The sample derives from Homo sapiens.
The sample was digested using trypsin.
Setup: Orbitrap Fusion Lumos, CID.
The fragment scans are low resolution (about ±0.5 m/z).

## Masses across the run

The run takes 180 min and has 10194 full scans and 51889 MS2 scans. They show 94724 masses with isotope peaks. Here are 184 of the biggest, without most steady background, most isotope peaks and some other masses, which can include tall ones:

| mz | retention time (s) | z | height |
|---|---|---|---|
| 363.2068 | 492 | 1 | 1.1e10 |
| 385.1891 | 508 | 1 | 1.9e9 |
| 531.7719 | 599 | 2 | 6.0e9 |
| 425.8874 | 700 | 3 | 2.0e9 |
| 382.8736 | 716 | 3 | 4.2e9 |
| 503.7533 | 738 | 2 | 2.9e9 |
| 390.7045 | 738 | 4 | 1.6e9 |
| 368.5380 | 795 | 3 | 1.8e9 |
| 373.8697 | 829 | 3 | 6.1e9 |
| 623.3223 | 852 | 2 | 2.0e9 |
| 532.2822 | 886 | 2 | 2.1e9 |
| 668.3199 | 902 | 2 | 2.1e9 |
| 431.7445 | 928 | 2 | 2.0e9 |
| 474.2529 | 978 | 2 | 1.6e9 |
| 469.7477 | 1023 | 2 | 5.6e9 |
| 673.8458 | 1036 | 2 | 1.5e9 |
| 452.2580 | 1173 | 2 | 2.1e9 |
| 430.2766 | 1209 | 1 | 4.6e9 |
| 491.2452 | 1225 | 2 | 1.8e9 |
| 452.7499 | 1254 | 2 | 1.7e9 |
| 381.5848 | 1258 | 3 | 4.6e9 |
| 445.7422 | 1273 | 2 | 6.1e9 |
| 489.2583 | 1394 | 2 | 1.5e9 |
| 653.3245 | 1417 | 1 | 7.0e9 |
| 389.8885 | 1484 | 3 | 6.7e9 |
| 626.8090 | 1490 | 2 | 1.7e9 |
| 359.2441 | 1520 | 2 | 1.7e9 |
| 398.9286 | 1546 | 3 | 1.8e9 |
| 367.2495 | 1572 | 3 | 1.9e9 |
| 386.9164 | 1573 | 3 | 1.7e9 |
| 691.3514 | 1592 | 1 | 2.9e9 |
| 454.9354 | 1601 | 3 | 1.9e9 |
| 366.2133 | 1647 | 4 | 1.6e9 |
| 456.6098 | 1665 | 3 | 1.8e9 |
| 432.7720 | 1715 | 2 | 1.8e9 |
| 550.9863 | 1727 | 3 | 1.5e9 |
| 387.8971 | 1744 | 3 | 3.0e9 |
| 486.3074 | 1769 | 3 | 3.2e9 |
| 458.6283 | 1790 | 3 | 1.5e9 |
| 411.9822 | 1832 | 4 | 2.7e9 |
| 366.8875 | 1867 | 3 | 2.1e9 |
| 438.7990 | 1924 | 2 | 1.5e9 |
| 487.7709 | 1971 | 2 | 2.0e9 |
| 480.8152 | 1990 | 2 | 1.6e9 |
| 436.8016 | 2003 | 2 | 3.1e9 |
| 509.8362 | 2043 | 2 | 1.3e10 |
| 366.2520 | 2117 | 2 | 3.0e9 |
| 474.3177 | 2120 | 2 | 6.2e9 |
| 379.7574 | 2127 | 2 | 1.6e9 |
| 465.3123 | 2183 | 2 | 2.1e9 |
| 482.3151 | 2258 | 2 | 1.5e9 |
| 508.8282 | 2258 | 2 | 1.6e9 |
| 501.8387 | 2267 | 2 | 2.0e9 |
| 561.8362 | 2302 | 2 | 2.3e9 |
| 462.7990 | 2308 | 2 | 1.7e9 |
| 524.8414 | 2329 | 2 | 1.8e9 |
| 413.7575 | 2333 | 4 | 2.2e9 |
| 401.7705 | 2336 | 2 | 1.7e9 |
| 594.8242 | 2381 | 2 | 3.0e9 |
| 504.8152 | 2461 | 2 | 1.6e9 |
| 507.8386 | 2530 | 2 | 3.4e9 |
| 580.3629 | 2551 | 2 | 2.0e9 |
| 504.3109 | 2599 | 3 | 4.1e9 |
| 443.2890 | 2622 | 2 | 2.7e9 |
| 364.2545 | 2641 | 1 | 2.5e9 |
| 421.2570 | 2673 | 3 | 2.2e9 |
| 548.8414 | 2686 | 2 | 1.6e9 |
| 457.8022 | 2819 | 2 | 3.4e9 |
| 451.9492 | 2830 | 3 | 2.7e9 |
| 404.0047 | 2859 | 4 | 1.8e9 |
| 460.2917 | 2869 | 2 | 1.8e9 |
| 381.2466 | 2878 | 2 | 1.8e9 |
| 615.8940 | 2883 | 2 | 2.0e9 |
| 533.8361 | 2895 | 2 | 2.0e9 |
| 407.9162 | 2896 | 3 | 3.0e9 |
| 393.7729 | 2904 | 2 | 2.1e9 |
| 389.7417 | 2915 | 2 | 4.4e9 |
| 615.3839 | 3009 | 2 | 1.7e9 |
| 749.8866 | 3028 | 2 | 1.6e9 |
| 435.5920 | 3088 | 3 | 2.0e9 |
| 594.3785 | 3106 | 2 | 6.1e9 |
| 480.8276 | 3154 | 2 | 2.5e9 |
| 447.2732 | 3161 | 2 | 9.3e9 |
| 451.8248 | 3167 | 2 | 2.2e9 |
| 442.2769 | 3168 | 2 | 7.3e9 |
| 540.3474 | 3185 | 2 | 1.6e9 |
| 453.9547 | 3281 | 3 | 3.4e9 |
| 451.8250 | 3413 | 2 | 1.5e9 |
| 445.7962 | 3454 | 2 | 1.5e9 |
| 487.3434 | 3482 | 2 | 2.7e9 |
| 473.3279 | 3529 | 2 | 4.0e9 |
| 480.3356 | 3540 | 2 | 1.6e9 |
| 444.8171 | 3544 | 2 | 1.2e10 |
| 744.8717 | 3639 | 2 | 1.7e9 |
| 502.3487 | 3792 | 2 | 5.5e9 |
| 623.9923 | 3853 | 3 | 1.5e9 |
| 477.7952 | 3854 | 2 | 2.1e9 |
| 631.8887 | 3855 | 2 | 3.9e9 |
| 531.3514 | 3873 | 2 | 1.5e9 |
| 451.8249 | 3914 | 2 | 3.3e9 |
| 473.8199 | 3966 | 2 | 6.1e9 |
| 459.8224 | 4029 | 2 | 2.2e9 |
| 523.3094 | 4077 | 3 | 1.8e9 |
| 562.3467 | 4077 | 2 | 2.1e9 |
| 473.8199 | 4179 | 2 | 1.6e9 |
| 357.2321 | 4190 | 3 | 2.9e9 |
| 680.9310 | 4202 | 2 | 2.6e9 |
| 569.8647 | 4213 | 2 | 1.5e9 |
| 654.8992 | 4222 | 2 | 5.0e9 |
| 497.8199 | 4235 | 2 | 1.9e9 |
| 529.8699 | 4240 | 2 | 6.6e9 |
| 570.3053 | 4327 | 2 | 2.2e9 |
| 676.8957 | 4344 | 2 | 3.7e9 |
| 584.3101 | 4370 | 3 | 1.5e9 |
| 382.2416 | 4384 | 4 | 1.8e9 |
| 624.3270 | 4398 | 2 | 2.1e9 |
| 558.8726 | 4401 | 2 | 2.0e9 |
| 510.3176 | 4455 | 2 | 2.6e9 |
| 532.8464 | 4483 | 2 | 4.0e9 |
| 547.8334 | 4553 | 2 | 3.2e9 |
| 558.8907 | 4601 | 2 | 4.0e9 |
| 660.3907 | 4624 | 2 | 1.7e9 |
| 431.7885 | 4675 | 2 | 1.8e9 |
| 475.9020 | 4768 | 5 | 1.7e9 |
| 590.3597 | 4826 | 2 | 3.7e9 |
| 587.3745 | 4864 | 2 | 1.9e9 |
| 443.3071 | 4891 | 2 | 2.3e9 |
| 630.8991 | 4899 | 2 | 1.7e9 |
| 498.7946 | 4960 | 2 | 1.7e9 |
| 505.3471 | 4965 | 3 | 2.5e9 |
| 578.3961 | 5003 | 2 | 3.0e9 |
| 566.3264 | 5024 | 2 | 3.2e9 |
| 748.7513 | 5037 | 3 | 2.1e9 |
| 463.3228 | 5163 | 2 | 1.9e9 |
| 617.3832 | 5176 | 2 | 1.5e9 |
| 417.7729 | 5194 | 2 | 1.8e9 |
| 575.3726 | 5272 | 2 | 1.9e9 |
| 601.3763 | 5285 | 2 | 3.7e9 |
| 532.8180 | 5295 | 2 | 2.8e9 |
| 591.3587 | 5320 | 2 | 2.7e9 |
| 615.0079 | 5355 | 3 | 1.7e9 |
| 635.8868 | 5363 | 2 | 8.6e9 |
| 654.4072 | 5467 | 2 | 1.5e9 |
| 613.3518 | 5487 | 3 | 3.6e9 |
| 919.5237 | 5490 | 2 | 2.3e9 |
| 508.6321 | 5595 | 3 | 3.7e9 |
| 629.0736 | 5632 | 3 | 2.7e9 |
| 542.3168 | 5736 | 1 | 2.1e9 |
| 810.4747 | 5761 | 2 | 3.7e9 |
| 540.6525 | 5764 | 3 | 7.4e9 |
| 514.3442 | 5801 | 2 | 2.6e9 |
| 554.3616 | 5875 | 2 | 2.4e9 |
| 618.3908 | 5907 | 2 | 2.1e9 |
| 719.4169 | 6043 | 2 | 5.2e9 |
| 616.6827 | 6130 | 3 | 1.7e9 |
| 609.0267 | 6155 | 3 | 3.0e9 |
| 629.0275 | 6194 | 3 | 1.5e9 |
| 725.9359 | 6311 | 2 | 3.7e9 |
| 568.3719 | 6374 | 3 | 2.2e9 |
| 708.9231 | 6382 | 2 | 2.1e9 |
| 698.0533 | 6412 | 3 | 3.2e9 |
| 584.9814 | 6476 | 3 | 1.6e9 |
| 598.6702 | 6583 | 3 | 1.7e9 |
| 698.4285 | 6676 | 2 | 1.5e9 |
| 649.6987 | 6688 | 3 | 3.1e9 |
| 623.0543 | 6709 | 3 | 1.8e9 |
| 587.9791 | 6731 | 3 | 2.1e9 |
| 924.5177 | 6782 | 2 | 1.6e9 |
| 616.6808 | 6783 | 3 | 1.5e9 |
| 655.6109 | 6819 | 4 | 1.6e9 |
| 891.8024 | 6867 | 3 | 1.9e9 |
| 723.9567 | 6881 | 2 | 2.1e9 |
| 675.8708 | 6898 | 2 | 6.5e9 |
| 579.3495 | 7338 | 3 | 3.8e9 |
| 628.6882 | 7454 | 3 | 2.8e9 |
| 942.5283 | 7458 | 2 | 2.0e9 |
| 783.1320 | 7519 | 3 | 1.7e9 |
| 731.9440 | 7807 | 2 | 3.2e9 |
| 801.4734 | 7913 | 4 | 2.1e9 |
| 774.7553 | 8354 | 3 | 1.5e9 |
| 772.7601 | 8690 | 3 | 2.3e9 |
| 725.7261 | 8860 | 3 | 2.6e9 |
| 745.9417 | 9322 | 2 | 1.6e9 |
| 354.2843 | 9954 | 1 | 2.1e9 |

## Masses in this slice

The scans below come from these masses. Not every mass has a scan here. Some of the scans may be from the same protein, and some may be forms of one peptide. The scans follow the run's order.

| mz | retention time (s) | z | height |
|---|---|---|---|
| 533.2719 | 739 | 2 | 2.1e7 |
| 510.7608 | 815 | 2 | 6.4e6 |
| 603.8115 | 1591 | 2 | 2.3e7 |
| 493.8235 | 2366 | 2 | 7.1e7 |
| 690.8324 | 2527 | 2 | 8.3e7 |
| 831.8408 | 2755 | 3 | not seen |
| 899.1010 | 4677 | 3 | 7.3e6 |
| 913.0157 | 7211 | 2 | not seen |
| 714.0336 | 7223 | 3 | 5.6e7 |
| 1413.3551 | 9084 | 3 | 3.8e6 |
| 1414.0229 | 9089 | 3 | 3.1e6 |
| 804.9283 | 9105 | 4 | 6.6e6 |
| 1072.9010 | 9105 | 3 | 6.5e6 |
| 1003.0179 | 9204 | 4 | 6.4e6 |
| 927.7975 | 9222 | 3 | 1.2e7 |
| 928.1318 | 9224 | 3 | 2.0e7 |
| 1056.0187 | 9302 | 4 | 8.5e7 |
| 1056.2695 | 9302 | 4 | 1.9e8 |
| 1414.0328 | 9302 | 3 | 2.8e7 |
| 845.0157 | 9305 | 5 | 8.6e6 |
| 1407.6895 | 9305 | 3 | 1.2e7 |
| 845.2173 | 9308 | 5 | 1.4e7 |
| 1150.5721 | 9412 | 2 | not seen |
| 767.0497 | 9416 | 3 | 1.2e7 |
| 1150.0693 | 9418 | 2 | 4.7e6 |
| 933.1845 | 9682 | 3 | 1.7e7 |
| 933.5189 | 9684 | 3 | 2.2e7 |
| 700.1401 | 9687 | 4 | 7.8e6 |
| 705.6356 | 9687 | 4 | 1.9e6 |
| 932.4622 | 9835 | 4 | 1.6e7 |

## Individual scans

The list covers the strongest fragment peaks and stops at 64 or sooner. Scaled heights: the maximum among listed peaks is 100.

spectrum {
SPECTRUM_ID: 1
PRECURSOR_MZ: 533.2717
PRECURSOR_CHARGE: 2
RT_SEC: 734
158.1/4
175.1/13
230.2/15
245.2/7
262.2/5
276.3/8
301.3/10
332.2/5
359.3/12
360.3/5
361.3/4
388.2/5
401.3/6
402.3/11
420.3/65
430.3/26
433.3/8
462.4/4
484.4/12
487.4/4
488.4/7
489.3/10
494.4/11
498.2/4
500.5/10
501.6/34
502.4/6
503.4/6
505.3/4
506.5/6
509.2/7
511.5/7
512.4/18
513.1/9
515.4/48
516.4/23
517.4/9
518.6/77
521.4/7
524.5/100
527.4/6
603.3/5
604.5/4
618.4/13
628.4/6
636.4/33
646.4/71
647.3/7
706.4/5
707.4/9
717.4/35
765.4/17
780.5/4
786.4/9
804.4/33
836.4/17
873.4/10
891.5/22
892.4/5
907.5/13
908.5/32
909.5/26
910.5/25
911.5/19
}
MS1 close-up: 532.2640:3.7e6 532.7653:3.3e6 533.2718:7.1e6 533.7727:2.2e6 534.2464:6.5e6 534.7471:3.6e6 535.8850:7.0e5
Proposed peptide: (+229.16)-AESEASSR
Conf.: very high
Alternatives: none close
Peak annotations: 175.1 -> y1 +R, 262.2 -> y2 +S, 420.3 -> y4 +AS, 636.4 -> y6 +SE, 765.4 -> y7 +E, 301.3 -> b1 +(+229.16)-A, 430.3 -> b2 +E, 646.4 -> b4 +SE, 717.4 -> b5 +A, 804.4 -> b6 +S, 891.5 -> b7 +S, 158.1 -> y1-17, 245.2 -> y2-17, 332.2 -> y3-17, 628.4 -> b4-18, 786.4 -> b6-18, 873.4 -> b7-18, 402.3 -> a2, 489.3 -> a3, 618.4 -> a4 or y6-18, 524.5 -> p-18^2, 647.3 -> b4+i, 892.4 -> b7+i

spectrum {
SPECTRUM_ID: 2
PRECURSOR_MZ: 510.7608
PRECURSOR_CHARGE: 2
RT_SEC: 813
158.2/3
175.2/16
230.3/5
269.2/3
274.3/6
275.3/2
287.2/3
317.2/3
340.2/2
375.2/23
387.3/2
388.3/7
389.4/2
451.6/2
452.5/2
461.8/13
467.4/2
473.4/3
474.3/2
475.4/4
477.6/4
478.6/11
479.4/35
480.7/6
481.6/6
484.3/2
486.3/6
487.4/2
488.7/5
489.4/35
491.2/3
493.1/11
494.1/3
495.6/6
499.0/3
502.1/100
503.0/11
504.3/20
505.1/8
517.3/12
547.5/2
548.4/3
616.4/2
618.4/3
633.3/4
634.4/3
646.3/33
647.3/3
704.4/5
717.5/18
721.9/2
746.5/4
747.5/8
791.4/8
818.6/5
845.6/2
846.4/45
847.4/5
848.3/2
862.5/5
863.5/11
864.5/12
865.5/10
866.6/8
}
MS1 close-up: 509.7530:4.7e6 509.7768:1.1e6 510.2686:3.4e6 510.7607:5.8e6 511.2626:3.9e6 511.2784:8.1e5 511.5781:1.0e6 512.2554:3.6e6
Proposed peptide: (+229.16)-SAEEAER
Conf.: very high
Alternatives: none close
Peak annotations: 175.2 -> y1 +R, 375.2 -> y3 +AE, 504.3 -> y4 +E, 633.3 -> y5 +E, 704.4 -> y6 +A, 317.2 -> b1 +(+229.16)-S, 388.3 -> b2 +A, 517.3 -> b3 +E, 646.3 -> b4 +E, 717.5 -> b5 +A, 846.4 -> b6 +E, 287.2 -> y2-17, 486.3 -> y4-18, 616.4 -> y5-17, 489.4 -> a3, 618.4 -> a4, 502.1 -> p-18^2, 389.4 -> b2+i, 487.4 -> y4-18+i, 505.1 -> y4+i, 647.3 -> b4+i, 847.4 -> b6+i

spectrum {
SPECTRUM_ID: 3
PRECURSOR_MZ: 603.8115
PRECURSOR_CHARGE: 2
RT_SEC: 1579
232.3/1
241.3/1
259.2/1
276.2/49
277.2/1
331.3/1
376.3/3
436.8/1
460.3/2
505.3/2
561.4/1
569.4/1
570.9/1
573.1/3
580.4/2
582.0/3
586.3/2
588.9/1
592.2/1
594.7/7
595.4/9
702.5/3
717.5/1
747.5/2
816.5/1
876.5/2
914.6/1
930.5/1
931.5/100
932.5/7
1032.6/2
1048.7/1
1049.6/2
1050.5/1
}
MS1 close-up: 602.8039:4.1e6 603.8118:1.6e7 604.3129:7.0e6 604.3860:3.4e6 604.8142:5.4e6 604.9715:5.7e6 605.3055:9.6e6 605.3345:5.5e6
Proposed peptide: (+229.16)-TEIENDTR
Conf.: very high
Alternatives: none close
Peak annotations: 276.2 -> y2 +TR, 460.3 -> b2 +(+229.16)-TE, 702.5 -> b4 +IE, 816.5 -> b5 +N, 931.5 -> b6 +D, 1032.6 -> b7 +T, 594.7 -> p-18^2, 932.5 -> b6+i

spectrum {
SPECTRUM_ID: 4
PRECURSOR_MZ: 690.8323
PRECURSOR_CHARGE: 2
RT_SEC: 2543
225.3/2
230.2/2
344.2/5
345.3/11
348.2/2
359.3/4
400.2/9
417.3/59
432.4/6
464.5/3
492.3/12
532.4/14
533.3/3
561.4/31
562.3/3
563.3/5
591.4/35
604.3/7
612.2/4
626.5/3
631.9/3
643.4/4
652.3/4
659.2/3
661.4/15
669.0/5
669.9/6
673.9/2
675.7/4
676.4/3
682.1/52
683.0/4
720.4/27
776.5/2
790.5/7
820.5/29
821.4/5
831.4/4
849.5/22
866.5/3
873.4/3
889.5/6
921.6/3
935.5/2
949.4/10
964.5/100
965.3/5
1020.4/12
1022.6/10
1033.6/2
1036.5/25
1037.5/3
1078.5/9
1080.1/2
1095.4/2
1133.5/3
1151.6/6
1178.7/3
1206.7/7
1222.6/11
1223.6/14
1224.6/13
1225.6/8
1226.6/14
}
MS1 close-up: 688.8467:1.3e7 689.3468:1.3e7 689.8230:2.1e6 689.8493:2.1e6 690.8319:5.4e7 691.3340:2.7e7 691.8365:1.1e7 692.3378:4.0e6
Proposed peptide: (+229.16)-DFVEEDNQR
Conf.: very high
Alternatives: none close
Peak annotations: 417.3 -> y3 +NQR, 532.4 -> y4 +D, 661.4 -> y5 +E, 790.5 -> y6 +E, 889.5 -> y7 +V, 1036.5 -> y8 +F, 345.3 -> b1 +(+229.16)-D, 492.3 -> b2 +F, 591.4 -> b3 +V, 720.4 -> b4 +E, 849.5 -> b5 +E, 964.5 -> b6 +D, 1078.5 -> b7 +N, 1206.7 -> b8 +Q, 400.2 -> y3-17, 643.4 -> y5-18, 831.4 -> b5-18, 464.5 -> a2, 563.3 -> a3, 1178.7 -> a8, 682.1 -> p-18^2, 533.3 -> y4+i, 965.3 -> b6+i, 1037.5 -> y8+i

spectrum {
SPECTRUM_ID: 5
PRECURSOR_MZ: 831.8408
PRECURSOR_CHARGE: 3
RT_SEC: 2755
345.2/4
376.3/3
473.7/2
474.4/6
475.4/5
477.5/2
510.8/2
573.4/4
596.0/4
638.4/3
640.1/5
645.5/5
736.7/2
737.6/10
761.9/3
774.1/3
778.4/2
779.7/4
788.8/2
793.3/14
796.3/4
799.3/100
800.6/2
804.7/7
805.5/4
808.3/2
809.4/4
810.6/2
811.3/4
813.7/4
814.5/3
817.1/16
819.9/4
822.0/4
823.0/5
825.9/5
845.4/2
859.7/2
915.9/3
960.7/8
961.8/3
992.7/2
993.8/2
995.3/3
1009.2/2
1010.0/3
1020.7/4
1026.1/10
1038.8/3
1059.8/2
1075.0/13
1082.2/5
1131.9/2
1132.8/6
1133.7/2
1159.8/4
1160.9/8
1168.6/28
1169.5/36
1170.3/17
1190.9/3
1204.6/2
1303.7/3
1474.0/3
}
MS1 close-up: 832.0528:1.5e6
Proposed peptide: (+229.16)-TSSGTK(+229.16)PSVK(+229.16)PTSATK(+229.16)
Conf.: high
Alternatives: none close
Peak annotations: 376.3 -> y1 +K(+229.16), 1190.9 -> y7, 596.0 -> y7^2, 1474.0 -> y10 +PSV, 737.6 -> y10^2, 995.3 -> y13^2 +GTK(+229.16), 1038.8 -> y14^2 +S, 1082.2 -> y15^2 +S, 1020.7 -> b6, 1204.6 -> b8 +PS, 1303.7 -> b9 +V, 1009.2 -> b14^2, 1059.8 -> b15^2 +T

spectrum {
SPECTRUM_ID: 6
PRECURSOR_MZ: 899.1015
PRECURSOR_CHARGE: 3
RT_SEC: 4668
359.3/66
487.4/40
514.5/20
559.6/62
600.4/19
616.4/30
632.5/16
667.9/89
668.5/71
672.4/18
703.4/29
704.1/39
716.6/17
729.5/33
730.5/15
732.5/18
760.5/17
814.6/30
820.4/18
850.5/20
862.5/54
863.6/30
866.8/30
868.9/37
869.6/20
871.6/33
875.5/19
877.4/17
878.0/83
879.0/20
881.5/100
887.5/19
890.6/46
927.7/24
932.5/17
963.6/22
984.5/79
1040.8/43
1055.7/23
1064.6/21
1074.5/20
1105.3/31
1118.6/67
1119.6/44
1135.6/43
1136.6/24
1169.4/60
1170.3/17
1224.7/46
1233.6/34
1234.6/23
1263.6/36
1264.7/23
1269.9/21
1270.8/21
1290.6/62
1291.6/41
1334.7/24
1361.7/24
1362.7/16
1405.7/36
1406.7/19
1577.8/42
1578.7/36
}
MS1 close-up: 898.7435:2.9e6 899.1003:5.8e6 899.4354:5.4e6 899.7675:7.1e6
Proposed peptide: (+229.16)-ESETSVTTAQAAGDPEYLEQPSR
Conf.: very high
Alternatives: none close
Peak annotations: 487.4 -> y4, 616.4 -> y5 +E, 729.5 -> y6 +L, 1118.6 -> y9 +PEY, 1233.6 -> y10 +D, 1290.6 -> y11 +G, 1361.7 -> y12 +A, 862.5 -> b6, 963.6 -> b7 +T, 1064.6 -> b8 +T, 1135.6 -> b9 +A, 1263.6 -> b10 +Q, 632.5 -> b10^2, 1334.7 -> b11 +A, 667.9 -> b11^2, 1405.7 -> b12 +A, 703.4 -> b12^2, 1577.8 -> b14 +GD, 1040.8 -> b18^2, 1105.3 -> b19^2 +E, 875.5 -> y7-17, 672.4 -> y12-18^2, 359.3 -> y3 or b1, 1169.4 -> y22^2 or b20^2, 730.5 -> y6+i, 863.6 -> b6+i, 1119.6 -> y9+i, 1136.6 -> b9+i, 1234.6 -> y10+i, 1264.7 -> b10+i, 1291.6 -> y11+i, 1362.7 -> y12+i, 1406.7 -> b12+i, 1578.7 -> b14+i

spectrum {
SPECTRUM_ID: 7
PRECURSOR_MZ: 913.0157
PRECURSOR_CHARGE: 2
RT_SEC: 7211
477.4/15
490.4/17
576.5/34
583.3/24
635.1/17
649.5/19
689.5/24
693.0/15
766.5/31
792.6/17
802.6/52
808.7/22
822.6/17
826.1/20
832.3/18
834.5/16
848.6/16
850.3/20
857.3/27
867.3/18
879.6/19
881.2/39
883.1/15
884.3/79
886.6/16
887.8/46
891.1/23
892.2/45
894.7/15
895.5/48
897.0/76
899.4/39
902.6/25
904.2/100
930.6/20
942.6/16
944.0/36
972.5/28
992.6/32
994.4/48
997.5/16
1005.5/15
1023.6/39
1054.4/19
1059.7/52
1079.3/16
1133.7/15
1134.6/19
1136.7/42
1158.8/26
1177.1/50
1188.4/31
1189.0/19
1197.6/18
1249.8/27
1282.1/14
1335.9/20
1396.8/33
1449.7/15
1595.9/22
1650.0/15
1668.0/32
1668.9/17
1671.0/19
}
Proposed peptide: (+229.16)-AQFLIQEEFNK(+229.16)
Conf.: very high
Alternatives: none close
Peak annotations: 490.4 -> y2 +NK(+229.16), 766.5 -> y4 +EF, 895.5 -> y5 +E, 1023.6 -> y6 +Q, 1136.7 -> y7 +I, 1249.8 -> y8 +L, 1396.8 -> y9 +F, 576.5 -> b3 +(+229.16)-AQF, 689.5 -> b4 +L, 802.6 -> b5 +I, 930.6 -> b6 +Q, 1059.7 -> b7 +E, 1335.9 -> b9 +EF, 1449.7 -> b10 +N, 902.6 -> a6, 904.2 -> p-18^2

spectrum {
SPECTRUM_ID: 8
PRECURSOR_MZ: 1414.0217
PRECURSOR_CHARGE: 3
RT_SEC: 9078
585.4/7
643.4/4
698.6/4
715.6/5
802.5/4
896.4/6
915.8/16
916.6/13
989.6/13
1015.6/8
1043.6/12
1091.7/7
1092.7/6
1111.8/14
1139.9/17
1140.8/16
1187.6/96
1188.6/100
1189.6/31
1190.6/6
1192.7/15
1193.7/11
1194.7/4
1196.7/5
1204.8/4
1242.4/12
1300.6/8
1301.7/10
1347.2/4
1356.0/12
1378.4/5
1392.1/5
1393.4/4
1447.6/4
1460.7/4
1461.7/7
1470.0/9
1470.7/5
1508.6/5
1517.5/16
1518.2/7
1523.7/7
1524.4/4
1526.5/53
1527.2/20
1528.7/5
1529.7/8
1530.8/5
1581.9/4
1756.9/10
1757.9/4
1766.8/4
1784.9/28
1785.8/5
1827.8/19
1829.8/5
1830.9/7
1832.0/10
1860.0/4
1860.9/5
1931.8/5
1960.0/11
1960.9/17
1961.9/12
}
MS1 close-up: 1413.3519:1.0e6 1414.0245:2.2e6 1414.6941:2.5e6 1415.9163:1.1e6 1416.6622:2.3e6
Proposed peptide: (+229.16)-TLSAISSSTDPTSYDGFGPFM(+15.99)PGFDIIPYN(+0.98)DLPALER as its M+2 isotope
Conf.: high
Alternatives: none close
Peak annotations: 585.4 -> y5, 698.6 -> y6 +L, 1091.7 -> y9 +YN(+0.98)D, 1188.6 -> y10 +P, 1301.7 -> y11 +I, 1529.7 -> y13 +DI, 989.6 -> y17^2, 1111.8 -> y19^2 +PF, 1139.9 -> y20^2 +G, 1242.4 -> y22^2 +GF, 1523.7 -> y27^2, 715.6 -> b5, 802.5 -> b6 +S, 1192.7 -> b10, 1960.0 -> b17, 1827.8 -> b32^2, 1960.9 -> y17-17, 1784.9 -> a16, 1189.6 -> y10+i, 1193.7 -> b10+i, 1530.8 -> y13+i, 1961.9 -> y17-17+i

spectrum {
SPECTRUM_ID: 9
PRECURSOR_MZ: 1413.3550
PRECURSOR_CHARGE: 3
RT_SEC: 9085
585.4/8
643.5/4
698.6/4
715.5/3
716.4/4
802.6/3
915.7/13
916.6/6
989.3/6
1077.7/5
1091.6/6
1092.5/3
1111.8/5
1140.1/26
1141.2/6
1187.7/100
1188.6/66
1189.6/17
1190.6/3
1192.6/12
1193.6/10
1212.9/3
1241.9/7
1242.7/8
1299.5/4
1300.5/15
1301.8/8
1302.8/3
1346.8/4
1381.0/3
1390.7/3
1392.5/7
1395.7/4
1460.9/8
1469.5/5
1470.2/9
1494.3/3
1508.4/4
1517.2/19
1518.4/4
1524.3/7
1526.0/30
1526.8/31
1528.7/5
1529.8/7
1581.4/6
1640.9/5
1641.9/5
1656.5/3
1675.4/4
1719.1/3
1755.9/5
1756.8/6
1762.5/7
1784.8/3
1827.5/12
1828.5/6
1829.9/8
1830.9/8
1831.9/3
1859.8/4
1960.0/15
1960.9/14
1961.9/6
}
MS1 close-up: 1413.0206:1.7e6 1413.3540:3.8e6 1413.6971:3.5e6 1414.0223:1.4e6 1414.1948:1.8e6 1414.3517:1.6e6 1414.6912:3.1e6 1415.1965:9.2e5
Proposed peptide: (+229.16)-TLSAISSSTDPTSYDGFGPFM(+15.99)PGFDIIPYN(+0.98)DLPALER
Conf.: moderate
Alternatives: (+229.16)-TLSAISSSTDPTSYDGFGPFM(+15.99)PGFDIIPYNDLPALER as its M+1 isotope - very low
The extra dalton could be deamidation or an isotope peak.
Peak annotations for the first candidate: 585.4 -> y5, 698.6 -> y6 +L, 1091.6 -> y9 +YN(+0.98)D, 1188.6 -> y10 +P, 1301.8 -> y11 +I, 1529.8 -> y13 +DI, 1111.8 -> y19^2, 1140.1 -> y20^2 +G, 1581.4 -> y28^2, 1675.4 -> y30^2 +ST, 1719.1 -> y31^2 +S, 715.5 -> b5, 802.6 -> b6 +S, 1077.7 -> b9 +SST, 1192.6 -> b10 +D, 1390.7 -> b12 +PT, 1640.9 -> b14 +SY, 1755.9 -> b15 +D, 1960.0 -> b17 +GF, 1526.0 -> b27^2, 1827.5 -> b32^2, 1517.2 -> b27-18^2 or b27-17^2, 1092.5 -> y9+i, 1189.6 -> y10+i, 1193.6 -> b10+i, 1302.8 -> y11+i, 1641.9 -> b14+i, 1756.8 -> b15+i, 1960.9 -> b17+i

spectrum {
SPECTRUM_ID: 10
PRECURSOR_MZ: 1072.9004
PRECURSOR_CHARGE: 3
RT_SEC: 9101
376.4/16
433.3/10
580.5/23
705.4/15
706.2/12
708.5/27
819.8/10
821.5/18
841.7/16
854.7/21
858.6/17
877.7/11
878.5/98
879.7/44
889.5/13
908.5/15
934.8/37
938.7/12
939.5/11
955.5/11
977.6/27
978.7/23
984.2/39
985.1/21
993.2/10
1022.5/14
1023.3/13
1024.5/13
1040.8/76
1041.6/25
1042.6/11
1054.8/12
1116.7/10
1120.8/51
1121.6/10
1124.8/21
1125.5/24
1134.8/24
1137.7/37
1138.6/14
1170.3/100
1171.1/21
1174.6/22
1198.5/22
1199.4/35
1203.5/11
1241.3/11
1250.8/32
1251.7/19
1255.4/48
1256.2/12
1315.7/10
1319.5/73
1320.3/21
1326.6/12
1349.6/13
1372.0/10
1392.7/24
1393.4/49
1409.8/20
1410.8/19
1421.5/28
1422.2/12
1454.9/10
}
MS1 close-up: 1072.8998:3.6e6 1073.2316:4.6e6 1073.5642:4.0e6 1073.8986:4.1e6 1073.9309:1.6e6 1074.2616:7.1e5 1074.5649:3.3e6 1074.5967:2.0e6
Proposed peptide: (+229.16)-FVHLDNLPEDGLQC(+57.02)VLC(+57.02)VGLQFGK(+229.16)
Conf.: very high
Alternatives: none close
Peak annotations: 376.4 -> y1 +K(+229.16), 433.3 -> y2 +G, 580.5 -> y3 +F, 708.5 -> y4 +Q, 821.5 -> y5 +L, 878.5 -> y6 +G, 977.6 -> y7 +V, 1137.7 -> y8 +C(+57.02), 1250.8 -> y9 +L, 819.8 -> y12^2 +QC(+57.02)V, 955.5 -> b6, 1409.8 -> b10, 705.4 -> b10^2, 854.7 -> b13^2 +GLQ, 934.8 -> b14^2 +C(+57.02), 984.2 -> b15^2 +V, 1040.8 -> b16^2 +L, 1120.8 -> b17^2 +C(+57.02), 1170.3 -> b18^2 +V, 1198.5 -> b19^2 +G, 1255.4 -> b20^2 +L, 1319.5 -> b21^2 +Q, 1421.5 -> b23^2 +FG, 1392.7 -> b22^2 or b10-17, 879.7 -> y6+i, 1138.6 -> y8+i, 1251.7 -> y9+i, 1410.8 -> b10+i

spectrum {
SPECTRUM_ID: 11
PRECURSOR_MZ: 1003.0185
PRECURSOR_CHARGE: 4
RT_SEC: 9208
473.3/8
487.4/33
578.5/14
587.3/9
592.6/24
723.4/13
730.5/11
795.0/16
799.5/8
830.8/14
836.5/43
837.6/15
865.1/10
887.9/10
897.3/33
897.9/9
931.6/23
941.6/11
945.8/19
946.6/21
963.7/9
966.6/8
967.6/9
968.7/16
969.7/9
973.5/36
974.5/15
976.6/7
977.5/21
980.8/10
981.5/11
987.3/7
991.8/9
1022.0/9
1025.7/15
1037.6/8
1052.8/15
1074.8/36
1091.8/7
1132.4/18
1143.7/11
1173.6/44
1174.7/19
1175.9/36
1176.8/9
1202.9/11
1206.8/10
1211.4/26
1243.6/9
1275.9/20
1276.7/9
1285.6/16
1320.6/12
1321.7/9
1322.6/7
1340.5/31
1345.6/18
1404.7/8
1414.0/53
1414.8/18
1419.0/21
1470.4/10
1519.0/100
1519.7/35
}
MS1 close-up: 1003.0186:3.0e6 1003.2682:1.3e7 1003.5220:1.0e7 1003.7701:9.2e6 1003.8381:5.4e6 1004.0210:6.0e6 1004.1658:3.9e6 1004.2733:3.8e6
Proposed peptide: (+229.16)-FSQMLHPIFEEASDVIK(+229.16)EEFPNENQVVFAR
Conf.: very high
Alternatives: none close
Peak annotations: 1173.6 -> y10, 587.3 -> y10^2, 1320.6 -> y11 +F, 968.7 -> y14^2 +K(+229.16)EE, 1074.8 -> y16^2 +VI, 1132.4 -> y17^2 +D, 1175.9 -> y18^2 +S, 1211.4 -> y19^2 +A, 1275.9 -> y20^2 +E, 1340.5 -> y21^2 +E, 1414.0 -> y22^2 +F, 1470.4 -> y23^2 +I, 1519.0 -> y24^2 +P, 723.4 -> b4, 836.5 -> b5 +L, 973.5 -> b6 +H, 487.4 -> b6^2, 730.5 -> b10^2, 795.0 -> b11^2 +E, 830.8 -> b12^2 +A, 931.6 -> b14^2 +SD, 1037.6 -> b16^2 +VI, 1345.6 -> b19^2 +K(+229.16)EE, 897.3 -> b19^3, 1419.0 -> b20^2 +F, 1404.7 -> y22-18^2, 980.8 -> y23^3 or b15^2, 837.6 -> b5+i, 974.5 -> b6+i, 1174.7 -> y10+i, 1321.7 -> y11+i

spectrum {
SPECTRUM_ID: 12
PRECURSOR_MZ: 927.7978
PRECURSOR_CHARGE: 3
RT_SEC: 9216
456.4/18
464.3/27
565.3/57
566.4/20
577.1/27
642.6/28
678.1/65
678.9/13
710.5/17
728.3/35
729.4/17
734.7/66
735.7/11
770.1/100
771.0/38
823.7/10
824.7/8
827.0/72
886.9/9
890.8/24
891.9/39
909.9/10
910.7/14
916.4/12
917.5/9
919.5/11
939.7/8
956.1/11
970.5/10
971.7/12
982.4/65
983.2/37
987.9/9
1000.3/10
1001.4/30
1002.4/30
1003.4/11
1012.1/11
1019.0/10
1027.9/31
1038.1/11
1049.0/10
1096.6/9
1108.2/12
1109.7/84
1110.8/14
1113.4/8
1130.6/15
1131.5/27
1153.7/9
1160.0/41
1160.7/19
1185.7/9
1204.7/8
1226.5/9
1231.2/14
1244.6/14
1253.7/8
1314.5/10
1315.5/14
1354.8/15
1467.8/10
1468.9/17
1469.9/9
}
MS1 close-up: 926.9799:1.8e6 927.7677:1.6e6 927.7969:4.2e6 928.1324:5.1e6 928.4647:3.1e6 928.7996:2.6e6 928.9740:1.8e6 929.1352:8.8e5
Proposed peptide: (+229.16)-IIPDQDQLMAIALEC(+57.02)IYTC(+57.02)ER
Conf.: high
Alternatives: none close
Peak annotations: 464.3 -> y3 +C(+57.02)ER, 565.3 -> y4 +T, 728.3 -> y5 +Y, 1001.4 -> y7 +C(+57.02)I, 1130.6 -> y8 +E, 456.4 -> b2 +(+229.16)-II, 1354.8 -> b10, 678.1 -> b10^2, 1467.8 -> b11 +I, 734.7 -> b11^2, 770.1 -> b12^2 +A, 1027.9 -> b16^2, 1160.0 -> b18^2 +YT, 1226.5 -> y9-17, 566.4 -> y4+i, 729.4 -> y5+i

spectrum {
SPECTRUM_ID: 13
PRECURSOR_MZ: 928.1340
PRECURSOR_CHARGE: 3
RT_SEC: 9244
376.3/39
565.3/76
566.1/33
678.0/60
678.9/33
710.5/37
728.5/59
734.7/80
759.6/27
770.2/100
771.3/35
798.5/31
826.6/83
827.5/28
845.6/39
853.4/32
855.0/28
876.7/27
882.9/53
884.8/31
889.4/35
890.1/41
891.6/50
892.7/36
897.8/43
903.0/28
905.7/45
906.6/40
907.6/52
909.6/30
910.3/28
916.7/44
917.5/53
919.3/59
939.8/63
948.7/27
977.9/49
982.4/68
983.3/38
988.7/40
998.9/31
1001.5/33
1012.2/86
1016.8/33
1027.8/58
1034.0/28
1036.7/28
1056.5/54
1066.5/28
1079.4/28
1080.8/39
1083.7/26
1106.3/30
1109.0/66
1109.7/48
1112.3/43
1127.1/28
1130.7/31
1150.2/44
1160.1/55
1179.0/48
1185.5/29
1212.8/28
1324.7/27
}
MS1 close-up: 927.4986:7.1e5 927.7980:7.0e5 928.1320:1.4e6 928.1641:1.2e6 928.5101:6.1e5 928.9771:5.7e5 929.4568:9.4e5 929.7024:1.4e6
Proposed peptide: (+229.16)-IIPDQDQLMAIALEC(+57.02)IYTC(+57.02)ER as its M+1 isotope
Conf.: low
Alternatives: none close
Peak annotations: 565.3 -> y4, 728.5 -> y5 +Y, 1001.5 -> y7 +C(+57.02)I, 1130.7 -> y8 +E, 678.0 -> b10^2, 734.7 -> b11^2 +I, 770.2 -> b12^2 +A, 826.6 -> b13^2 +L, 1027.8 -> b16^2 +EC(+57.02)I, 1109.0 -> b17^2 +Y, 566.1 -> y4+i

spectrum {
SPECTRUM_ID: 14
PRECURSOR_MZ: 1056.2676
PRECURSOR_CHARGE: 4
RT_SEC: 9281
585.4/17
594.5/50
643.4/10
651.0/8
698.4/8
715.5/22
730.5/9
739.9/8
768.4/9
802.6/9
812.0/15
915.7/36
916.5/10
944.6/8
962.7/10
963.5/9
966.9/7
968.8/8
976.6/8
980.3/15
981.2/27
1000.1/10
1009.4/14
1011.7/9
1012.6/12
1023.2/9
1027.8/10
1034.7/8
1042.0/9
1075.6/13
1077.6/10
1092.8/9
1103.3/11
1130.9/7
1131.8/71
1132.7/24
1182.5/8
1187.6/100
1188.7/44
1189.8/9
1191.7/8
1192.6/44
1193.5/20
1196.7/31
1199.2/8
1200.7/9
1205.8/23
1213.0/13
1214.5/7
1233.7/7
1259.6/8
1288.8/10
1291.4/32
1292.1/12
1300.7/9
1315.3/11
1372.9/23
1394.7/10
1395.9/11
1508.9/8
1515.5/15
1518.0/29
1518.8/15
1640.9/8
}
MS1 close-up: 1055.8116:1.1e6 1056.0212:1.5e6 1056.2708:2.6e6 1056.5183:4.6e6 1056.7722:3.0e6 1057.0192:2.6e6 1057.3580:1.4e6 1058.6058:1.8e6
Proposed peptide: (+229.16)-TLSAISSSTDPTSYDGFGPFMPGFDIIPYNDLPALER as its M+1 isotope
Conf.: high
Alternatives: none close
Peak annotations: 585.4 -> y5, 698.4 -> y6 +L, 1187.6 -> y10, 594.5 -> y10^2, 1300.7 -> y11 +I, 651.0 -> y11^2, 915.7 -> y16^2, 981.2 -> y17^2 +M, 1103.3 -> y19^2 +PF, 1131.8 -> y20^2 +G, 1233.7 -> y22^2 +GF, 1291.4 -> y23^2 +D, 1372.9 -> y24^2 +Y, 1515.5 -> y27^2 +PTS, 715.5 -> b5, 802.6 -> b6 +S, 976.6 -> b8 +SS, 1077.6 -> b9 +T, 1192.6 -> b10 +D, 1640.9 -> b14, 1009.4 -> b18^2, 1130.9 -> b20^2 +PF, 1196.7 -> b21^2 +M, 1518.0 -> b27^2, 1000.1 -> b18-18^2, 1508.9 -> b27-18^2, 1395.9 -> b25-18^2 or y12-18, 1188.7 -> y10+i, 1193.5 -> b10+i

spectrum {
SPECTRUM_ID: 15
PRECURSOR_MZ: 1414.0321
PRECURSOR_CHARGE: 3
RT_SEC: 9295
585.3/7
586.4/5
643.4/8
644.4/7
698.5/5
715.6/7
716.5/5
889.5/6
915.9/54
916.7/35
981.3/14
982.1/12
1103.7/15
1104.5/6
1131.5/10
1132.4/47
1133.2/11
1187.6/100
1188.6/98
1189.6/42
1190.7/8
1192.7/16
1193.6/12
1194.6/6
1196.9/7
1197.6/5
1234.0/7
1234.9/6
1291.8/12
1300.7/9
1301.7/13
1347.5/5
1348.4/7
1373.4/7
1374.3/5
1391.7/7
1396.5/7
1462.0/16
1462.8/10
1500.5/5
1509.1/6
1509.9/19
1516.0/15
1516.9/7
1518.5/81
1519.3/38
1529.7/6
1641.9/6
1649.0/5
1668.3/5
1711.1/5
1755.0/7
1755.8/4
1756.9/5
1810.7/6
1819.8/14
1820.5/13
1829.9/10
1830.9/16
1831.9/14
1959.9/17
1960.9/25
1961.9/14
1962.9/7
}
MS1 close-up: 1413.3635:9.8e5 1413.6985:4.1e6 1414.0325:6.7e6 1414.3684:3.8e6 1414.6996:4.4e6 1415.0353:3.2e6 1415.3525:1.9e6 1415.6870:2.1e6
Proposed peptide: (+229.16)-TLSAISSSTDPTSYDGFGPFM(+15.99)PGFDIIPYN(+0.98)DLPALER as its M+2 isotope
Conf.: low
Alternatives: (+229.16)-TLSAISSSTDPTSYDGFGPFM(+15.99)PGFDIIPYNDLPALER as its M+3 isotope - low
The extra dalton could be deamidation or an isotope peak.
Peak annotations for the first candidate: 585.3 -> y5, 698.5 -> y6 +L, 1188.6 -> y10, 1301.7 -> y11 +I, 1529.7 -> y13 +DI, 1830.9 -> y16 +PGF, 915.9 -> y16^2, 715.6 -> b5, 889.5 -> b7 +SS, 1192.7 -> b10 +STD, 1959.9 -> b17, 1960.9 -> y17-17, 1189.6 -> y10+i, 1193.6 -> b10+i, 1831.9 -> y16+i, 1961.9 -> y17-17+i

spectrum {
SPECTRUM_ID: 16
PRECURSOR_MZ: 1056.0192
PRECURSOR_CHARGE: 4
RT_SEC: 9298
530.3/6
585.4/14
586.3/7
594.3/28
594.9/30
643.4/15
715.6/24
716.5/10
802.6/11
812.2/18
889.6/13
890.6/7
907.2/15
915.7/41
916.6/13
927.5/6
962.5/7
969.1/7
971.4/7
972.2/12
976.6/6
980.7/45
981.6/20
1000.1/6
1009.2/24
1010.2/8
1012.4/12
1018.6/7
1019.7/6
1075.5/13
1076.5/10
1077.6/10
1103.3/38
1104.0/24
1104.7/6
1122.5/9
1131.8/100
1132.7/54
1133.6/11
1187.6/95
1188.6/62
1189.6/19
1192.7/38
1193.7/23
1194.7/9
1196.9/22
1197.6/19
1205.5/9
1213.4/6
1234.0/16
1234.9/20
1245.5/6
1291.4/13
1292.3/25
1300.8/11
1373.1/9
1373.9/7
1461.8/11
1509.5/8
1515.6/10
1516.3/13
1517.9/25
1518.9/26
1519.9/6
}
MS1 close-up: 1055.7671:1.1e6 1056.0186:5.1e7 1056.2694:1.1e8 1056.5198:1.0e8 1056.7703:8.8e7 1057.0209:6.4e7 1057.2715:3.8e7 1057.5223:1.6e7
Proposed peptide: (+229.16)-TLSAISSSTDPTSYDGFGPFMPGFDIIPYNDLPALER
Conf.: very high
Alternatives: none close
Peak annotations: 585.4 -> y5, 927.5 -> y8 +NDL, 1187.6 -> y10 +PY, 594.3 -> y10^2, 1300.8 -> y11 +I, 915.7 -> y16^2, 1103.3 -> y19^2 +PFM, 1131.8 -> y20^2 +G, 1205.5 -> y21^2 +F, 1234.0 -> y22^2 +G, 1291.4 -> y23^2 +D, 1373.1 -> y24^2 +Y, 1515.6 -> y27^2 +PTS, 715.6 -> b5, 802.6 -> b6 +S, 889.6 -> b7 +S, 976.6 -> b8 +S, 1192.7 -> b10 +TD, 1009.2 -> b18^2, 1517.9 -> b27^2, 1000.1 -> b18-18^2, 1196.9 -> b21^2 or y21-17^2, 716.5 -> b5+i, 890.6 -> b7+i, 1188.6 -> y10+i, 1193.7 -> b10+i

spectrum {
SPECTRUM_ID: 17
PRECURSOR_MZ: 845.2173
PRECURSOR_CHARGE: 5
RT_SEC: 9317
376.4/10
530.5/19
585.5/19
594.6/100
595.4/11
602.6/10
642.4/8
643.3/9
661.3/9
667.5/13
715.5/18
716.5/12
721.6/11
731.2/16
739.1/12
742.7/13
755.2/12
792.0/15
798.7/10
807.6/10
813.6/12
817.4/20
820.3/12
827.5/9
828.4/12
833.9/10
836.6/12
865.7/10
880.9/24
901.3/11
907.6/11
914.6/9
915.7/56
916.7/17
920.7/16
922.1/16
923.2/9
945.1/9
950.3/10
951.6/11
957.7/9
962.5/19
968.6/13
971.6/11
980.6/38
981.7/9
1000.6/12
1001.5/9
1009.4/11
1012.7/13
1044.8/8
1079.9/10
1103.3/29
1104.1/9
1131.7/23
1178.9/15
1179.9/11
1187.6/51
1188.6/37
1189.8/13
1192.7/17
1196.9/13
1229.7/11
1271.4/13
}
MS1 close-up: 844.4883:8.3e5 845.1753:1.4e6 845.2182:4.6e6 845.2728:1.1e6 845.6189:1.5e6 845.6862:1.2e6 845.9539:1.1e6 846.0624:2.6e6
Proposed peptide: (+229.16)-TLSAISSSTDPTSYDGFGPFMPGFDIIPYNDLPALER as its M+1 isotope
Conf.: high
Alternatives: none close
Peak annotations: 585.5 -> y5, 813.6 -> y7 +DL, 1187.6 -> y10 +PYN, 594.6 -> y10^2, 915.7 -> y16^2, 1103.3 -> y19^2 +PFM, 602.6 -> b4, 715.5 -> b5 +I, 1192.7 -> b10, 980.6 -> b17^2, 1009.4 -> b18^2 +G, 1188.6 -> y10+i

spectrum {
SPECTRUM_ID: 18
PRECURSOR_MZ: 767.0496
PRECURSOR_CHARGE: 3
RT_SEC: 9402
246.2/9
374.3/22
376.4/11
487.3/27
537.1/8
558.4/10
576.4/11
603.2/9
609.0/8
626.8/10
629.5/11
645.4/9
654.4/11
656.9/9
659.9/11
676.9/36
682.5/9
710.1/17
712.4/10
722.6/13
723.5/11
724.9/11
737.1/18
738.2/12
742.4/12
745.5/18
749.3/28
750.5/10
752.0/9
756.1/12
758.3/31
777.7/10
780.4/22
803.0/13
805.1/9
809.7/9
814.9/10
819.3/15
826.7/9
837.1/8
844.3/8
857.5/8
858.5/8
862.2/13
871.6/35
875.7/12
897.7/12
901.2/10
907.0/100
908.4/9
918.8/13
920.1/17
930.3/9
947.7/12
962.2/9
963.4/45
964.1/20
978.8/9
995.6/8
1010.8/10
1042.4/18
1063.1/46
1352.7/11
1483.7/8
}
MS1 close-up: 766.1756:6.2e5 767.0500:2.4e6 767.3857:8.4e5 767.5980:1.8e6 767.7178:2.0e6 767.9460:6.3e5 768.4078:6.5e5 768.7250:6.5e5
Proposed peptide: (+229.16)-QQWDAAIYFMEEALQAR
Conf.: very high
Alternatives: none close
Peak annotations: 246.2 -> y2 +AR, 374.3 -> y3 +Q, 487.3 -> y4 +L, 558.4 -> y5 +A, 629.5 -> y10^2, 858.5 -> b5, 1042.4 -> b7 +AI, 603.2 -> b8^2 +Y, 1352.7 -> b9 +F, 676.9 -> b9^2, 1483.7 -> b10 +M, 742.4 -> b10^2, 871.6 -> b12^2 +EE, 907.0 -> b13^2 +A, 963.4 -> b14^2 +L, 1063.1 -> b16^2 +QA, 654.4 -> b3-18

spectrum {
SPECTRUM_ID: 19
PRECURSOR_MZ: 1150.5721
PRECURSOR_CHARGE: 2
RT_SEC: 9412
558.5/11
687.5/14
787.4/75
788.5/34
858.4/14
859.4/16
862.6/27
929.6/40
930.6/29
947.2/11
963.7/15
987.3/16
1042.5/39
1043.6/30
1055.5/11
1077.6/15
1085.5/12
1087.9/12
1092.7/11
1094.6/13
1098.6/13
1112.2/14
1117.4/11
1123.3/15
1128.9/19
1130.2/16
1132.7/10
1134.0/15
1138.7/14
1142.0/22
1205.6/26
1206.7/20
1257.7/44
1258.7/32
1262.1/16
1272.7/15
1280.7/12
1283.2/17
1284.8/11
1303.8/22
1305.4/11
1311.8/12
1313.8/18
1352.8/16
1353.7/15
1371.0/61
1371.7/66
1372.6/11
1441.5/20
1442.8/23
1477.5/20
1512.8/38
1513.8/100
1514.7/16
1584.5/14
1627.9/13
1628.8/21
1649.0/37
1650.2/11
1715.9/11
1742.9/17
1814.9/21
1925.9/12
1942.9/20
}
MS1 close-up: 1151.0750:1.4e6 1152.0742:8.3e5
Proposed peptide: (+229.16)-QQWDAAIYFMEEALQAR as its M+1 isotope
Conf.: very high
Alternatives: none close
Peak annotations: 558.5 -> y5, 687.5 -> y6 +E, 1094.6 -> y9 +FME, 1257.7 -> y10 +Y, 1371.0 -> y11 +I, 1441.5 -> y12 +A, 1512.8 -> y13 +A, 1627.9 -> y14 +D, 787.4 -> b4, 858.4 -> b5 +A, 929.6 -> b6 +A, 1042.5 -> b7 +I, 1205.6 -> b8 +Y, 1352.8 -> b9 +F, 1925.9 -> b14, 788.5 -> b4+i, 930.6 -> b6+i, 1043.6 -> b7+i, 1206.7 -> b8+i, 1258.7 -> y10+i, 1353.7 -> b9+i

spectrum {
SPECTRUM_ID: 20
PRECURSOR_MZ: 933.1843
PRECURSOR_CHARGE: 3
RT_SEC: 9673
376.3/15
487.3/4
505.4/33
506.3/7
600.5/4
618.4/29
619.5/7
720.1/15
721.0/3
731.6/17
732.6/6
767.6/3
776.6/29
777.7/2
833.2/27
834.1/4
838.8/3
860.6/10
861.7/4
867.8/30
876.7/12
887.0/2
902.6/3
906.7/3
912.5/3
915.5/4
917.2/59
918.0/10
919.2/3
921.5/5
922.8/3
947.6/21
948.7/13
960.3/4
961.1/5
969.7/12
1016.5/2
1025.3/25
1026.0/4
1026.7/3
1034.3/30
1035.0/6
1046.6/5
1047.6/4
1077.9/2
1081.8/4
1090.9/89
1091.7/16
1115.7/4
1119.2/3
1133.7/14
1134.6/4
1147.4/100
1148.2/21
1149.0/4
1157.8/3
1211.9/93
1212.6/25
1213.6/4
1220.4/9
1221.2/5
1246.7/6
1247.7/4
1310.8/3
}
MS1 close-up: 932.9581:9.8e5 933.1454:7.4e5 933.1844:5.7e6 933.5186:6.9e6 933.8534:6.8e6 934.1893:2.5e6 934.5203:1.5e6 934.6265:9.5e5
Proposed peptide: (+229.16)-LHDMVDQLEQILSVSELLEK(+229.16)
Conf.: very high
Alternatives: none close
Peak annotations: 376.3 -> y1 +K(+229.16), 505.4 -> y2 +E, 618.4 -> y3 +L, 731.6 -> y4 +L, 860.6 -> y5 +E, 947.6 -> y6 +S, 1046.6 -> y7 +V, 1133.7 -> y8 +S, 1246.7 -> y9 +L, 1310.8 -> b9, 720.1 -> b10^2 +Q, 776.6 -> b11^2 +I, 833.2 -> b12^2 +L, 876.7 -> b13^2 +S, 969.7 -> b15^2 +VS, 1034.3 -> b16^2 +E, 1090.9 -> b17^2 +L, 1147.4 -> b18^2 +L, 1211.9 -> b19^2 +E, 487.3 -> y2-18, 600.5 -> y3-18, 1115.7 -> y8-18, 867.8 -> b13-18^2, 917.2 -> b14-18^2, 1025.3 -> b16-18^2, 912.5 -> a6, 506.3 -> y2+i, 619.5 -> y3+i, 732.6 -> y4+i, 861.7 -> y5+i, 948.7 -> y6+i, 1047.6 -> y7+i, 1134.6 -> y8+i, 1247.7 -> y9+i

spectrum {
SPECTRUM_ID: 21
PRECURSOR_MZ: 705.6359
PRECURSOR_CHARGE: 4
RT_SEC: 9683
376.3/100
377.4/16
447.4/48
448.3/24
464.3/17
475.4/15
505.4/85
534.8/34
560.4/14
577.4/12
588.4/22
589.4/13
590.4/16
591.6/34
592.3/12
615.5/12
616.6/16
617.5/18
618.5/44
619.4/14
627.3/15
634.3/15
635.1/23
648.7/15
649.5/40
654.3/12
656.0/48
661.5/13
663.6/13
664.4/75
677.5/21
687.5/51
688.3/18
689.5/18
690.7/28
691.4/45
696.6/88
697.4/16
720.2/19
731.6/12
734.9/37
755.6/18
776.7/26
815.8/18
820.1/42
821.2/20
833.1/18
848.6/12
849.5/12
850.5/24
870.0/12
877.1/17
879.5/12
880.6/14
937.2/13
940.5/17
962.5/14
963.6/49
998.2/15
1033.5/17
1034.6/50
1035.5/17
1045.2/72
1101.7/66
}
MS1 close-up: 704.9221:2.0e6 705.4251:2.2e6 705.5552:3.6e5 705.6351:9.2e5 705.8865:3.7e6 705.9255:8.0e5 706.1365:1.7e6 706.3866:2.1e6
Compared with scan 20, this peptide measures about 21.98 Da heavier. Recurring here: scan 20's b10^2, b11^2, b12^2, y1, y2, y3 and y4. Moved by the same mass, divided by the ion's charge: that scan's b16^2 to 1045.2, b17^2 to 1101.7.
Proposed peptide: (+229.16)-LHDMVDQLEQILSVSELLEK(+229.16) with a sodium ion in place of a proton (+21.982 Da); the site is not settled
Conf.: high
Alternatives: none close
Peak annotations: 376.3 -> y1 +K(+229.16), 505.4 -> y2 +E, 618.5 -> y3 +L, 731.6 -> y4 +L, 635.1 -> y9^2, 691.4 -> y10^2 +I, 755.6 -> y11^2 +Q, 820.1 -> y12^2 +E, 998.2 -> y15^2 +DQL, 591.6 -> b8^2, 656.0 -> b9^2 +E, 720.2 -> b10^2 +Q, 776.7 -> b11^2 +I, 833.1 -> b12^2 +L, 1045.2 -> b16^2, 1101.7 -> b17^2 +L, 577.4 -> b3-18, 534.8 -> b7^2 or y7^2, 940.5 -> b6 or y14^2, 377.4 -> y1+i, 619.4 -> y3+i

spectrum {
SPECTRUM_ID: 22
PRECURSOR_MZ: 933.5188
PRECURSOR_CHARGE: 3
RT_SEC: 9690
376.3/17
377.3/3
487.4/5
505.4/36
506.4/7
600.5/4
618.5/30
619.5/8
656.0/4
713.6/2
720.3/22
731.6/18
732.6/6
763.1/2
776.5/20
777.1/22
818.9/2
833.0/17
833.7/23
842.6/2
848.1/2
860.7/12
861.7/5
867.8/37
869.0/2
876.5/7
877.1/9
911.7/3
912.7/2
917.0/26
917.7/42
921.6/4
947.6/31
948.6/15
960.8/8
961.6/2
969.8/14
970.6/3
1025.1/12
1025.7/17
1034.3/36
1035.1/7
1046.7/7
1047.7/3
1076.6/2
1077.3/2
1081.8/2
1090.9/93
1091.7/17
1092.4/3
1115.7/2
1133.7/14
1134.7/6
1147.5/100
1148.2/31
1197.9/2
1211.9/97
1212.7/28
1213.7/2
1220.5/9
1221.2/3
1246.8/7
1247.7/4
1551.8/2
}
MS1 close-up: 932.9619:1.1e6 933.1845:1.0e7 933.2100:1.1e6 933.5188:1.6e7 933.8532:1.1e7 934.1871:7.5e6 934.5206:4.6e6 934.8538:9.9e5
Proposed peptide: (+229.16)-LHDMVDQLEQILSVSELLEK(+229.16) as its M+1 isotope
Conf.: very high
Alternatives: none close
Peak annotations: 376.3 -> y1 +K(+229.16), 505.4 -> y2 +E, 618.5 -> y3 +L, 731.6 -> y4 +L, 860.7 -> y5 +E, 947.6 -> y6 +S, 1046.7 -> y7 +V, 1133.7 -> y8 +S, 1246.8 -> y9 +L, 656.0 -> b9^2, 720.3 -> b10^2 +Q, 1551.8 -> b11 +I, 776.5 -> b11^2, 833.0 -> b12^2 +L, 876.5 -> b13^2 +S, 969.8 -> b15^2 +VS, 1034.3 -> b16^2 +E, 1090.9 -> b17^2 +L, 1147.5 -> b18^2 +L, 1211.9 -> b19^2 +E, 487.4 -> y2-18, 600.5 -> y3-18, 713.6 -> y4-18, 842.6 -> y5-18, 1115.7 -> y8-18, 917.0 -> b14-18^2, 960.8 -> b15-18^2, 1025.1 -> b16-18^2, 377.3 -> y1+i, 506.4 -> y2+i, 619.5 -> y3+i, 732.6 -> y4+i, 861.7 -> y5+i, 948.6 -> y6+i, 1047.7 -> y7+i, 1134.7 -> y8+i, 1247.7 -> y9+i

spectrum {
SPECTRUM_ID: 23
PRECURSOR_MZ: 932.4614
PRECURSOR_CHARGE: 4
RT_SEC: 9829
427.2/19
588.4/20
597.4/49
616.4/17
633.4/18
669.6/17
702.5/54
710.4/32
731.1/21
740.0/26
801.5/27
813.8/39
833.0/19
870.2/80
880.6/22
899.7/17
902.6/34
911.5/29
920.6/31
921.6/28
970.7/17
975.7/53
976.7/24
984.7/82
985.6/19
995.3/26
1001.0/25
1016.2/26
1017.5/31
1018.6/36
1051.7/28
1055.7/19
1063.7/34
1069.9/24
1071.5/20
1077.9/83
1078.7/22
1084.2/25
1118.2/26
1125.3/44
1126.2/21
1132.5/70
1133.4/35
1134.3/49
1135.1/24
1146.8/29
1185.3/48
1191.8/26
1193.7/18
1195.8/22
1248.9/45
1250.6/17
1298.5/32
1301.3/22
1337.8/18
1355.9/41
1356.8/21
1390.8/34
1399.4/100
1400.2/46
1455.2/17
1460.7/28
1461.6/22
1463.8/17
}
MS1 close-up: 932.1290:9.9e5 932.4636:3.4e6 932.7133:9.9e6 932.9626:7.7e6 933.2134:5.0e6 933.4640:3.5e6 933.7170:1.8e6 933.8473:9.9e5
Proposed peptide: (+229.16)-FPNNVEPVTNHFITQWLNDVDC(+57.02)FLGLHDR
Conf.: very high
Alternatives: none close
Peak annotations: 427.2 -> y3 +HDR, 597.4 -> y5 +GL, 710.4 -> y6 +L, 1017.5 -> y8 +C(+57.02)F, 1132.5 -> y9 +D, 616.4 -> y10^2 +V, 880.6 -> y14^2, 995.3 -> y16^2 +TQ, 1051.7 -> y17^2 +I, 1125.3 -> y18^2 +F, 1193.7 -> y19^2 +H, 1250.6 -> y20^2 +N, 1301.3 -> y21^2 +T, 1399.4 -> y23^2 +PV, 1463.8 -> y24^2 +E, 588.4 -> b3 +(+229.16)-FPN, 702.5 -> b4 +N, 801.5 -> b5 +V, 740.0 -> b11^2, 813.8 -> b12^2 +F, 870.2 -> b13^2 +I, 920.6 -> b14^2 +T, 984.7 -> b15^2 +Q, 1077.9 -> b16^2 +W, 1134.3 -> b17^2 +L, 1248.9 -> b19^2 +ND, 1298.5 -> b20^2 +V, 1355.9 -> b21^2 +D, 1146.8 -> b27^3, 911.5 -> b14-18^2, 731.1 -> y12^2 or b11-18^2, 1460.7 -> y12 or b11-18, 1133.4 -> y9+i

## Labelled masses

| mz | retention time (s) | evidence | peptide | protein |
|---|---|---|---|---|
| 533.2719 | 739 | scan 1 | (+229.16)-AESEASSR | PHRF1 |
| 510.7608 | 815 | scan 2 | (+229.16)-SAEEAER | ARHGEF17 |
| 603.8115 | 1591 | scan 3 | (+229.16)-TEIENDTR | USP25 |
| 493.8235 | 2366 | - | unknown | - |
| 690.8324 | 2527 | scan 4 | (+229.16)-DFVEEDNQR | USP25 |
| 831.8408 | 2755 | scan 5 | (+229.16)-TSSGTK(+229.16)PSVK(+229.16)PTSATK(+229.16) | ZNF638 |
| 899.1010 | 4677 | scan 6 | (+229.16)-ESETSVTTAQAAGDPEYLEQPSR | USP25 |
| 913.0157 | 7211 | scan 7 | (+229.16)-AQFLIQEEFNK(+229.16) | USP25 |
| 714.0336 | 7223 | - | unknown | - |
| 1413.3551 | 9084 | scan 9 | (+229.16)-TLSAISSSTDPTSYDGFGPFM(+15.99)PGFDIIPYN(+0.98)DLPALER (uncertain) | OAT, if the peptide is right |
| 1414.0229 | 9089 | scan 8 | (+229.16)-TLSAISSSTDPTSYDGFGPFM(+15.99)PGFDIIPYN(+0.98)DLPALER as its M+2 isotope | OAT |
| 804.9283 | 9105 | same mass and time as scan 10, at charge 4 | (+229.16)-FVHLDNLPEDGLQC(+57.02)VLC(+57.02)VGLQFGK(+229.16) | ZNF638 |
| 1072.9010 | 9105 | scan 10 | (+229.16)-FVHLDNLPEDGLQC(+57.02)VLC(+57.02)VGLQFGK(+229.16) | ZNF638 |
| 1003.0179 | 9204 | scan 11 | (+229.16)-FSQMLHPIFEEASDVIK(+229.16)EEFPNENQVVFAR | ERP44 |
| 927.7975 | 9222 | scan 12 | (+229.16)-IIPDQDQLMAIALEC(+57.02)IYTC(+57.02)ER | NBAS |
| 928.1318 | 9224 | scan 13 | (+229.16)-IIPDQDQLMAIALEC(+57.02)IYTC(+57.02)ER as its M+1 isotope (uncertain) | NBAS, if the peptide is right |
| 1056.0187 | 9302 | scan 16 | (+229.16)-TLSAISSSTDPTSYDGFGPFMPGFDIIPYNDLPALER | OAT |
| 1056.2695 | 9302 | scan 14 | (+229.16)-TLSAISSSTDPTSYDGFGPFMPGFDIIPYNDLPALER as its M+1 isotope | OAT |
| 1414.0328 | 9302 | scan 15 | (+229.16)-TLSAISSSTDPTSYDGFGPFM(+15.99)PGFDIIPYN(+0.98)DLPALER as its M+2 isotope (uncertain) | OAT |
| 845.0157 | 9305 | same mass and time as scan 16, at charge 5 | (+229.16)-TLSAISSSTDPTSYDGFGPFMPGFDIIPYNDLPALER | OAT |
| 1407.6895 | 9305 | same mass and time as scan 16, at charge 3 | (+229.16)-TLSAISSSTDPTSYDGFGPFMPGFDIIPYNDLPALER | OAT |
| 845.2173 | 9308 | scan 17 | (+229.16)-TLSAISSSTDPTSYDGFGPFMPGFDIIPYNDLPALER as its M+1 isotope | OAT |
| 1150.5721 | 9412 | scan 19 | (+229.16)-QQWDAAIYFMEEALQAR as its M+1 isotope | OPA1 |
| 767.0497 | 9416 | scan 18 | (+229.16)-QQWDAAIYFMEEALQAR | OPA1 |
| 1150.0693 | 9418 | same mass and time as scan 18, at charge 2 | (+229.16)-QQWDAAIYFMEEALQAR | OPA1 |
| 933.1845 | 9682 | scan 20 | (+229.16)-LHDMVDQLEQILSVSELLEK(+229.16) | NBAS |
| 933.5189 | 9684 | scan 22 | (+229.16)-LHDMVDQLEQILSVSELLEK(+229.16) as its M+1 isotope | NBAS |
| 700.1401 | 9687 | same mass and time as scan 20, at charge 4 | (+229.16)-LHDMVDQLEQILSVSELLEK(+229.16) | NBAS |
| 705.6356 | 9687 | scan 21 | (+229.16)-LHDMVDQLEQILSVSELLEK(+229.16) and a sodium ion in place of a proton (+21.982 Da), position not fixed by the fragments | NBAS |
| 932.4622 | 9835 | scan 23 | (+229.16)-FPNNVEPVTNHFITQWLNDVDC(+57.02)FLGLHDR | IPO7 |

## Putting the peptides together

- Scans 3, 4, 6 and 7: 4 peptides of Ubiquitin carboxyl-terminal hydrolase 25 (USP25, Q9UHP3). These scans cover residues 557-564, 659-669, 687-695 and 724-746 of its 1055 residues.
- Scans 5 and 10: 2 peptides of Zinc finger protein 638 (ZNF638, Q14966). These scans cover residues 612-627 and 1010-1033 of its 1978 residues.
- Scans 12, 20, 21 and 22: 2 peptides of NBAS subunit of NRZ tethering complex (NBAS, A2RRP1). These scans cover residues 984-1004 and 1033-1052 of its 2371 residues. Scan 13 may belong here too.